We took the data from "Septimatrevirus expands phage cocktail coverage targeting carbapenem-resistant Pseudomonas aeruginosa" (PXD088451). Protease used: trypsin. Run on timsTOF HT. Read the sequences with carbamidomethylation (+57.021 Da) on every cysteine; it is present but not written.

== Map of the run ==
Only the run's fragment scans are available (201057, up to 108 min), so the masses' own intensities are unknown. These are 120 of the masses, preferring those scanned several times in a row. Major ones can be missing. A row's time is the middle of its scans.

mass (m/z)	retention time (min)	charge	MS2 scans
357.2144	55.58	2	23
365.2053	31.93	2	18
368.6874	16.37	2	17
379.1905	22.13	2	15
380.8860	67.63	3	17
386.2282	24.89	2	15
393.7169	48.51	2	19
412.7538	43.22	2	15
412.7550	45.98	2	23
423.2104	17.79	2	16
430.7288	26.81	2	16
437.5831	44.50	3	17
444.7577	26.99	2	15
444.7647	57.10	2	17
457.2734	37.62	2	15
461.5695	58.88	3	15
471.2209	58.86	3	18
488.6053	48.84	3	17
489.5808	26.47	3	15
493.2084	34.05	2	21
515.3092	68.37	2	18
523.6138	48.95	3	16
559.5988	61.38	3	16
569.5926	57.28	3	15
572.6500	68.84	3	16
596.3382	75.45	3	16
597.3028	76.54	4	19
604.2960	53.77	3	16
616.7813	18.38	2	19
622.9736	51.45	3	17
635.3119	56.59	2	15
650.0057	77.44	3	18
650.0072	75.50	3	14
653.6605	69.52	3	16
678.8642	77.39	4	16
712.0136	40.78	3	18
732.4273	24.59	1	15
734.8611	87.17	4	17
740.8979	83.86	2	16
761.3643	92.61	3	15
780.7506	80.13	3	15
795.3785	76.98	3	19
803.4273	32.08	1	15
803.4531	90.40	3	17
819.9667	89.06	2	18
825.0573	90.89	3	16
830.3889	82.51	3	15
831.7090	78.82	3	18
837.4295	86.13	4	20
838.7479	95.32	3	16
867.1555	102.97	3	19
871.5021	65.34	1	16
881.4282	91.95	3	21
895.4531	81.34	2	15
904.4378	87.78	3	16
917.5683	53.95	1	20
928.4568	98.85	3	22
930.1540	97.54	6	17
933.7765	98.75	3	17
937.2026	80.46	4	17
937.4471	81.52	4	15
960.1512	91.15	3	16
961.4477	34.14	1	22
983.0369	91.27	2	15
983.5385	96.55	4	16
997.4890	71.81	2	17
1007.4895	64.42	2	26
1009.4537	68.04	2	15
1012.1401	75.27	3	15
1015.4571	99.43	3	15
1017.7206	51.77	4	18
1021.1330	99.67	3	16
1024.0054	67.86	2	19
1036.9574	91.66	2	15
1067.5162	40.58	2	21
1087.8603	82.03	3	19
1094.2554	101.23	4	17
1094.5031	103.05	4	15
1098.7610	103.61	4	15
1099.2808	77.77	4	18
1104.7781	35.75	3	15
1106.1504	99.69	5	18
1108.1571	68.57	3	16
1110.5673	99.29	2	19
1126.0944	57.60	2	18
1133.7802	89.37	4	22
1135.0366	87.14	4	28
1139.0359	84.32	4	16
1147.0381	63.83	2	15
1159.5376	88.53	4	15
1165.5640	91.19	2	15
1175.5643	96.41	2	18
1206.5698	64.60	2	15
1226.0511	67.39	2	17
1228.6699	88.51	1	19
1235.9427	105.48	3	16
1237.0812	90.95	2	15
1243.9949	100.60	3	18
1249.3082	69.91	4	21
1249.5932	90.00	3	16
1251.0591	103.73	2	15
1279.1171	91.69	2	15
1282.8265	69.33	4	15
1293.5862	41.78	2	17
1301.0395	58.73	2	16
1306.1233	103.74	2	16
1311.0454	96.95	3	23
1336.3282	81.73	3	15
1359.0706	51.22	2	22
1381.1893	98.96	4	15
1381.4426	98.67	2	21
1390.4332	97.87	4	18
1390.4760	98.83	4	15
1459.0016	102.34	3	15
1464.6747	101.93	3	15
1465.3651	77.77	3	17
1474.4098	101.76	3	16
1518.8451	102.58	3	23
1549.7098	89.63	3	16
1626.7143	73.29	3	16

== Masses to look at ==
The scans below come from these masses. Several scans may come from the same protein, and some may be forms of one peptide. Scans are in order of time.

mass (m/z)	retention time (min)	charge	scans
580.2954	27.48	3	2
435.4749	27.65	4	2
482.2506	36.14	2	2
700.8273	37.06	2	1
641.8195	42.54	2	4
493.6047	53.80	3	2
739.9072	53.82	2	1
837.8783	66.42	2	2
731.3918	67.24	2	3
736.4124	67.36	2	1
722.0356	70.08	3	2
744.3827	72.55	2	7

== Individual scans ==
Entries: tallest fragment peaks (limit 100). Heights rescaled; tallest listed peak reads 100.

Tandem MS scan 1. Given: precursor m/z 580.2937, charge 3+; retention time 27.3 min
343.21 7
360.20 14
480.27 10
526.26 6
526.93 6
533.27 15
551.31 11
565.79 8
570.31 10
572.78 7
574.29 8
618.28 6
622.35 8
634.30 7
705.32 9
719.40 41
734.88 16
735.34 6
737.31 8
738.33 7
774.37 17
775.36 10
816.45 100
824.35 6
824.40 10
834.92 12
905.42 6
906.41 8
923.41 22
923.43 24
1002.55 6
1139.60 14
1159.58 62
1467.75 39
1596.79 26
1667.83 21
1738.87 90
Top hit: AAEGEAAHSVPPAAHPAR, 0.99
What each peak is: y(3) (343.21) | y(7)^2 (360.20) | y(4) (480.27) | y(5) (551.31) | y(11)^2 (570.31) | prec-H2O^3 (574.29) | y(6) (622.35) | y(7) (719.40) | b(8) (737.31) | y(8) (816.45) | b(9) (824.35) | b(10)-H2O (905.42) | b(10) (923.43) | y(10) (1002.55) | y(11) (1139.60) | y(15) (1467.75) | y(16) (1596.79) | y(17) (1667.83) | prec (1738.87)

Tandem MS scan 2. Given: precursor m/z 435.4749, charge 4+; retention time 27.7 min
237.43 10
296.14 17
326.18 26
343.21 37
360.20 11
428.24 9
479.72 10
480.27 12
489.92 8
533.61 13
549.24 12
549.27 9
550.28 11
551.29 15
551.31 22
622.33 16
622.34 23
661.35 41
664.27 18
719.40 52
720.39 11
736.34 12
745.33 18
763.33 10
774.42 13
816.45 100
Same neutral mass as scan 1, at another charge and at about the same time. The peaks in common include scan 1's y(3), y(4), y(5), y(6), y(7), y(7)^2 and y(8).
Top hit: AAEGEAAHSVPPAAHPAR, 0.90
What each peak is: internal-AHS (296.14) | y(3)-NH3 (326.18) | y(3) (343.21) | y(7)^2 (360.20) | y(4) (480.27) | y(15)^3 (489.92) | y(5) (551.31) | y(6) (622.34) | y(7) (719.40) | y(8) (816.45)

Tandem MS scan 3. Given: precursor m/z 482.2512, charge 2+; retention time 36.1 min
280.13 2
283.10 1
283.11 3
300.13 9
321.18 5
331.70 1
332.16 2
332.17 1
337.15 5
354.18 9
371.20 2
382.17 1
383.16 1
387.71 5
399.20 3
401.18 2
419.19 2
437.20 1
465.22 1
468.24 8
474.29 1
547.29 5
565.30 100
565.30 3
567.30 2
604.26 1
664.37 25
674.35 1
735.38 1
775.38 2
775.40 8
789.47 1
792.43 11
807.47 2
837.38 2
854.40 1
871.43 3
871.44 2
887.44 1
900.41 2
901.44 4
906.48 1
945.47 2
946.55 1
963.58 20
Top hit: GNQVPFSSK, 0.99
What each peak is: b(3)-NH3 (283.11) | b(3) (300.13) | y(3) (321.18) | internal-PFS (332.16) | b(4)-NH3 (382.17) | y(7)-H2O^2 (387.71) | b(4) (399.20) | y(4) (468.24) | y(5)-H2O (547.29) | y(5) (565.30) | y(6) (664.37) | y(7)-NH3 (775.40) | y(7) (792.43) | y(8) (906.48)

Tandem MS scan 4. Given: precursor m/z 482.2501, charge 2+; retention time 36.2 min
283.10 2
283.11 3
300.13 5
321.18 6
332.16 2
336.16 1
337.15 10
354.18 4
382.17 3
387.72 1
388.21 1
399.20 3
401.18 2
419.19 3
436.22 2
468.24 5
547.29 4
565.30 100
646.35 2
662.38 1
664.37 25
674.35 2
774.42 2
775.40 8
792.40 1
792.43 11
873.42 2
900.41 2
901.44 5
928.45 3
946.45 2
Same precursor as scan 3 and at about the same time. The peaks in common include scan 3's b(3), b(4), y(3), y(4), y(5), y(6) and y(7).
Top hit: GNQVPFSSK, 0.99
What each peak is: b(3)-NH3 (283.11) | b(3) (300.13) | y(3) (321.18) | internal-PFS (332.16) | b(4)-NH3 (382.17) | y(7)-H2O^2 (387.72) | y(7)-NH3^2 (388.21) | b(4) (399.20) | internal-PFSS (419.19) | y(4) (468.24) | y(5)-H2O (547.29) | y(5) (565.30) | y(6)-H2O (646.35) | y(6) (664.37) | y(7)-H2O (774.42) | y(7)-NH3 (775.40) | y(7) (792.43)

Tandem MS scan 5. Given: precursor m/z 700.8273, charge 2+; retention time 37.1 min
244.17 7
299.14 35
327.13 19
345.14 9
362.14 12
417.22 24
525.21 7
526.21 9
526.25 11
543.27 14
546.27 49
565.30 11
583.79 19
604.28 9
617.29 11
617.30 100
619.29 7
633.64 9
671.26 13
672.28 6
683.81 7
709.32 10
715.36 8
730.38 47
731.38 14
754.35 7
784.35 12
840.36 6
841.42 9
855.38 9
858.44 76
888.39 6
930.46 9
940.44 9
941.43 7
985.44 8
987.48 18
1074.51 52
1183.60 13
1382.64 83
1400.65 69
Top hit: YYSEQLAEQNR, 0.99
What each peak is: a(2) (299.14) | b(2) (327.13) | y(3) (417.22) | y(4) (546.27) | y(5) (617.30) | y(10)^2 (619.29) | b(5) (671.26) | y(6) (730.38) | b(6) (784.35) | y(7)-NH3 (841.42) | b(7) (855.38) | y(7) (858.44) | y(8) (987.48) | y(9) (1074.51) | prec (1400.65)

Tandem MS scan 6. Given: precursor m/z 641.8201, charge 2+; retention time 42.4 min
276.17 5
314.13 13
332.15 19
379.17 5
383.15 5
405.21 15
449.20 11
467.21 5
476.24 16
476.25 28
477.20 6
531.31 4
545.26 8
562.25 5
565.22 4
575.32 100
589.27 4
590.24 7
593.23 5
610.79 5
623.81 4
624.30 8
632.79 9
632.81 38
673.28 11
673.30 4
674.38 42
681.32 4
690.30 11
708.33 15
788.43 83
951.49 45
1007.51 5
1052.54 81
Top hit: TETYNVVAETR, 0.99
What each peak is: y(2) (276.17) | b(3)-H2O (314.13) | b(3) (332.15) | y(3) (405.21) | y(4) (476.25) | b(4)-H2O (477.20) | y(5) (575.32) | prec-H2O^2 (632.81) | y(6) (674.38) | b(6)-H2O (690.30) | b(6) (708.33) | y(7) (788.43) | y(8) (951.49) | y(9) (1052.54)

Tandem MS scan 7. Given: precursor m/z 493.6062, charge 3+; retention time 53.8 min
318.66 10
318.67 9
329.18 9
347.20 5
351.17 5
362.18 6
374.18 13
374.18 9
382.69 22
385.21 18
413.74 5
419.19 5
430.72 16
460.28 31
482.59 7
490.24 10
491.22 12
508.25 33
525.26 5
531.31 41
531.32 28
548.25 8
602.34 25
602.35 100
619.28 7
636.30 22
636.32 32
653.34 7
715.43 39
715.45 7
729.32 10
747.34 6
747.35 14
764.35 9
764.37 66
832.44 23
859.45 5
Top hit: QHLEQQLAALEAK, 0.99
What each peak is: b(5)^2 (318.66) | y(3)-H2O (329.18) | y(3) (347.20) | b(3)-NH3 (362.18) | b(6)-NH3^2 (374.18) | b(6)^2 (382.69) | internal-AALE (385.21) | y(8)-NH3^2 (413.74) | b(7)-NH3^2 (430.72) | y(4) (460.28) | b(4)-H2O (490.24) | b(4)-NH3 (491.22) | b(4) (508.25) | y(5) (531.31) | y(6) (602.35) | b(5)-NH3 (619.28) | b(5) (636.30) | y(7) (715.43) | b(6)-NH3 (747.34) | b(6) (764.37) | b(7)-H2O (859.45)

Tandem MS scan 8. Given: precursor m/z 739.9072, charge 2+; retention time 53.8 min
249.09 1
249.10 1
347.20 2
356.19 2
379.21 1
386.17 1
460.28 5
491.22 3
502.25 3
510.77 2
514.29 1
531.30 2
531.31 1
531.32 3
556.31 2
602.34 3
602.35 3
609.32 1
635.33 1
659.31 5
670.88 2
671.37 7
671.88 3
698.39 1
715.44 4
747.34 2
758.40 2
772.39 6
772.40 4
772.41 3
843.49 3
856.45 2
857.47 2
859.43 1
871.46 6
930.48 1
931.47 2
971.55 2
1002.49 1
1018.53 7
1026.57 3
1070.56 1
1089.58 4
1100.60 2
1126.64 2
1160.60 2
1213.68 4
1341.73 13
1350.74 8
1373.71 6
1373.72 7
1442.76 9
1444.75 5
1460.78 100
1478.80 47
The same neutral mass as scan 7, in a different charge state and at about the same time. Recurring here: that scan's y(3), y(4), y(5), y(6) and y(7).
Top hit: QHLEQQLAALEAK, 0.99
What each peak is: b(2)-NH3 (249.10) | y(3) (347.20) | b(3) (379.21) | y(4) (460.28) | b(4)-NH3 (491.22) | y(5)-NH3 (514.29) | y(5) (531.32) | y(6) (602.35) | y(7) (715.44) | b(6)-NH3 (747.34) | y(8) (843.49) | b(7)-H2O (859.43) | b(8)-H2O (930.48) | b(8)-NH3 (931.47) | y(9) (971.55) | b(9)-NH3 (1002.49) | y(10) (1100.60) | y(11) (1213.68) | y(12) (1350.74) | prec (1478.80)

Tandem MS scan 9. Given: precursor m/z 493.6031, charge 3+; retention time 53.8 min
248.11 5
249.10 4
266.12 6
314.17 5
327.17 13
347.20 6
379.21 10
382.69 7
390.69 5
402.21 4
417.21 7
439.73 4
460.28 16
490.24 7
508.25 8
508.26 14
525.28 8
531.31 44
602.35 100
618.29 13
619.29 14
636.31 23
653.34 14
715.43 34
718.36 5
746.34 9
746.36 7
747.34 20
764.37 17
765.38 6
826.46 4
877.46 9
The same precursor as scan 7 and at about the same time. Shared peaks include that scan's b(5), b(6), b(6)^2, y(3), y(4), y(5), y(6) and y(7).
Top hit: QHLEQQLAALEAK, 0.99
What each peak is: b(2)-H2O (248.11) | b(2)-NH3 (249.10) | b(2) (266.12) | internal-ALE (314.17) | y(3) (347.20) | b(3) (379.21) | b(6)^2 (382.69) | y(4) (460.28) | b(4)-H2O (490.24) | b(4) (508.26) | y(5) (531.31) | y(6) (602.35) | b(5)-H2O (618.29) | b(5)-NH3 (619.29) | b(5) (636.31) | y(7) (715.43) | b(6)-H2O (746.36) | b(6)-NH3 (747.34) | b(6) (764.37) | y(8)-NH3 (826.46) | b(7) (877.46)

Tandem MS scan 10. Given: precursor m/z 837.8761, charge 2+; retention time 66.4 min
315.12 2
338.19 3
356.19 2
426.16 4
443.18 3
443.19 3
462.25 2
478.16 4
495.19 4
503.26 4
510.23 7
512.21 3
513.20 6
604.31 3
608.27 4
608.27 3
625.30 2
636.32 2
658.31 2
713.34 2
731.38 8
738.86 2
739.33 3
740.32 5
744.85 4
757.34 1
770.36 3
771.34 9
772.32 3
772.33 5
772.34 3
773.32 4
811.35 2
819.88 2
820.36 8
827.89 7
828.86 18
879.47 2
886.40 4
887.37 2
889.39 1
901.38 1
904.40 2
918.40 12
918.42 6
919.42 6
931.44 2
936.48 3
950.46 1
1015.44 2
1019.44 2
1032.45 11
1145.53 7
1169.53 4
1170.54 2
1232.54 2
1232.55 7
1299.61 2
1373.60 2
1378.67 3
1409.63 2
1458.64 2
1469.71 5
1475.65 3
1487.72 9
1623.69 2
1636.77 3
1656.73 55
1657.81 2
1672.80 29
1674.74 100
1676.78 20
Top hit: QADQSLNFDFNGYR, 0.99
What each peak is: b(3) (315.12) | y(2) (338.19) | b(4)-NH3 (426.16) | b(4) (443.19) | b(5)-H2O (512.21) | b(5)-NH3 (513.20) | y(10)-NH3^2 (608.27) | b(6)-H2O (625.30) | b(7)-H2O (739.33) | b(7)-NH3 (740.32) | b(7) (757.34) | y(6) (771.34) | prec-H2O^2 (828.86) | b(8)-H2O (886.40) | b(8)-NH3 (887.37) | y(7)-NH3 (901.38) | b(8) (904.40) | y(7) (918.40) | y(8)-NH3 (1015.44) | b(9) (1019.44) | y(8) (1032.45) | y(9) (1145.53) | y(10) (1232.55) | y(12)-NH3 (1458.64) | y(12) (1475.65) | prec (1674.74)

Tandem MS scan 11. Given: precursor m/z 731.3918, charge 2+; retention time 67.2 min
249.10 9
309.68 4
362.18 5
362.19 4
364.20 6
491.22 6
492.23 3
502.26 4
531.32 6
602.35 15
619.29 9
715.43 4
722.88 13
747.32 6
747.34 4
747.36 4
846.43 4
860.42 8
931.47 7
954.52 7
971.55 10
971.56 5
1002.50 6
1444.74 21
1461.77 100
Against scan 9, the neutral mass is about 17.02 Da lighter. Recurring here: scan 9's y(5), y(6) and y(7). Shifted by that mass: that scan's b(5) to 619.29, b(6) to 747.34, b(7) to 860.42.
Top hit: (-17.03)-QHLEQQLAALEAK, 0.99
What each peak is: b(2) (249.10) | b(3) (362.18) | b(4) (491.22) | y(5) (531.32) | y(6) (602.35) | b(5) (619.29) | y(7) (715.43) | prec-NH3^2 (722.88) | b(6) (747.34) | b(7) (860.42) | b(8) (931.47) | y(9)-NH3 (954.52) | y(9) (971.55) | b(9) (1002.50) | prec (1461.77)

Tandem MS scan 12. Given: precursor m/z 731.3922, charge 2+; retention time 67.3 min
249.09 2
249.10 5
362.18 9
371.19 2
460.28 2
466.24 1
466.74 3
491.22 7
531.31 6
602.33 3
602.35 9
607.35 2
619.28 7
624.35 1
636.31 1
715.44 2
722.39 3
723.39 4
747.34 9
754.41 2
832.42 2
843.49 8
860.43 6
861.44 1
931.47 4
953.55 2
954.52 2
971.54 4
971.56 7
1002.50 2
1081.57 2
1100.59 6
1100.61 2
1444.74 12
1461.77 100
Same precursor as scan 11 and at about the same time. The peaks in common include that scan's b(6), b(7), b(8), b(9), y(5), y(6), y(7) and y(9).
Top hit: (-17.03)-QHLEQQLAALEAK, 0.99
What each peak is: b(2) (249.10) | b(3) (362.18) | internal-LEQ (371.19) | y(4) (460.28) | b(8)^2 (466.24) | b(4) (491.22) | y(5) (531.31) | y(6) (602.35) | y(11)^2 (607.35) | b(5) (619.28) | y(7) (715.44) | prec-H2O^2 (722.39) | b(6) (747.34) | y(8) (843.49) | b(7) (860.43) | b(8) (931.47) | y(9)-H2O (953.55) | y(9)-NH3 (954.52) | y(9) (971.56) | b(9) (1002.50) | y(10) (1100.59) | prec (1461.77)

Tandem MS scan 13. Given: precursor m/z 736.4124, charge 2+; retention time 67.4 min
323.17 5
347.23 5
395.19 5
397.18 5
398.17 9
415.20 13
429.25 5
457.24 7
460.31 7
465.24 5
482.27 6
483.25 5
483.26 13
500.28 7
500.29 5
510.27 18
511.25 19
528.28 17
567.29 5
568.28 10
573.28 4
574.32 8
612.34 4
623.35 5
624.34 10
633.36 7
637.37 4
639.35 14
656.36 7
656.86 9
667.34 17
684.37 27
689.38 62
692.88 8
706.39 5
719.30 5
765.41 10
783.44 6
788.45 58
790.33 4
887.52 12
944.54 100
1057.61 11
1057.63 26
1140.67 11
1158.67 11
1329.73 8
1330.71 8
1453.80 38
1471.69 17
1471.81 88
Top hit: AAGNTLGVVGGDLSLK, 0.99
What each peak is: y(3) (347.23) | b(5)-H2O (397.18) | b(5)-NH3 (398.17) | b(5) (415.20) | y(4) (460.31) | b(6)-H2O (510.27) | b(6)-NH3 (511.25) | b(6) (528.28) | b(7)-H2O (567.29) | b(7)-NH3 (568.28) | y(14)-H2O^2 (656.36) | y(14)-NH3^2 (656.86) | b(8)-NH3 (667.34) | b(8) (684.37) | y(7) (689.38) | b(9)-H2O (765.41) | b(9) (783.44) | y(8) (788.45) | y(9) (887.52) | y(10) (944.54) | y(11) (1057.63) | y(12)-H2O (1140.67) | y(12) (1158.67) | y(14) (1329.73) | prec (1471.81)

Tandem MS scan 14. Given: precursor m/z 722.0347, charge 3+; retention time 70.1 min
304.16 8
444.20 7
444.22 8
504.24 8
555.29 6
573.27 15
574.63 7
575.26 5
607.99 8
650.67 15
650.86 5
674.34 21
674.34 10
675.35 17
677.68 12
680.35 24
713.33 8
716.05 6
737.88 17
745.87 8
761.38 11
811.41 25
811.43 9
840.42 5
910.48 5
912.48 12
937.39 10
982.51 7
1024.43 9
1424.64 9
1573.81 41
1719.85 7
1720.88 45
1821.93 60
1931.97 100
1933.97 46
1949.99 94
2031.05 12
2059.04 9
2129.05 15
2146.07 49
Top hit: DVQTFVDHIQAVHGIAEER, 0.99
What each peak is: y(2) (304.16) | b(4) (444.20) | y(4) (504.24) | y(10)^2 (555.29) | b(5)-H2O (573.27) | y(17)^3 (650.67) | y(6) (674.34) | y(12)^2 (680.35) | y(13)^2 (737.88) | b(13)^2 (745.87) | y(7) (811.41) | y(8) (910.48) | y(14) (1573.81) | y(15) (1720.88) | y(16) (1821.93) | y(17)-H2O (1931.97) | y(17) (1949.99) | y(18)-H2O (2031.05)

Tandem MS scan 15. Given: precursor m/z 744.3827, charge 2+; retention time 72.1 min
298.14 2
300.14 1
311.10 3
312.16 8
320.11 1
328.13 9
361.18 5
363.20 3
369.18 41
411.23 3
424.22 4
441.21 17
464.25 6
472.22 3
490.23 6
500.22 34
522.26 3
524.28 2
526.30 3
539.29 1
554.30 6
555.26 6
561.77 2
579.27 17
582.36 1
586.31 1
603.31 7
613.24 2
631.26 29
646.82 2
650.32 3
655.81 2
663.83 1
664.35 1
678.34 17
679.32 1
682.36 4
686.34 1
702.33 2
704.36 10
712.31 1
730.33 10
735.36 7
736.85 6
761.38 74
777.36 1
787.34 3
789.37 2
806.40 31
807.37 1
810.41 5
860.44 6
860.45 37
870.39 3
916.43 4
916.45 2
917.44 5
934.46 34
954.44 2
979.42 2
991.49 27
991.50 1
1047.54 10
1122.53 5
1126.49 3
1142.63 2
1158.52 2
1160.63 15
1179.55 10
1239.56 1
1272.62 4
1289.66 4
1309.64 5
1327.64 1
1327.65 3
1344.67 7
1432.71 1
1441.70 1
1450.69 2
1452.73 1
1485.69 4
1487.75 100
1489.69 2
Top hit: unassigned

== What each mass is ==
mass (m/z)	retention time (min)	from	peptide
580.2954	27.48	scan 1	AAEGEAAHSVPPAAHPAR
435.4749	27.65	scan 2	AAEGEAAHSVPPAAHPAR
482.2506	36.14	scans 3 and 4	GNQVPFSSK
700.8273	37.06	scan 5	YYSEQLAEQNR
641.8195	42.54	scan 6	TETYNVVAETR
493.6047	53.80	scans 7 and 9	QHLEQQLAALEAK
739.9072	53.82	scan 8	QHLEQQLAALEAK
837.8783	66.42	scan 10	QADQSLNFDFNGYR
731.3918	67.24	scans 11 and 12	(-17.03)-QHLEQQLAALEAK
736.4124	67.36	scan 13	AAGNTLGVVGGDLSLK
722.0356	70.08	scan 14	DVQTFVDHIQAVHGIAEER
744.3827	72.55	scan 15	unknown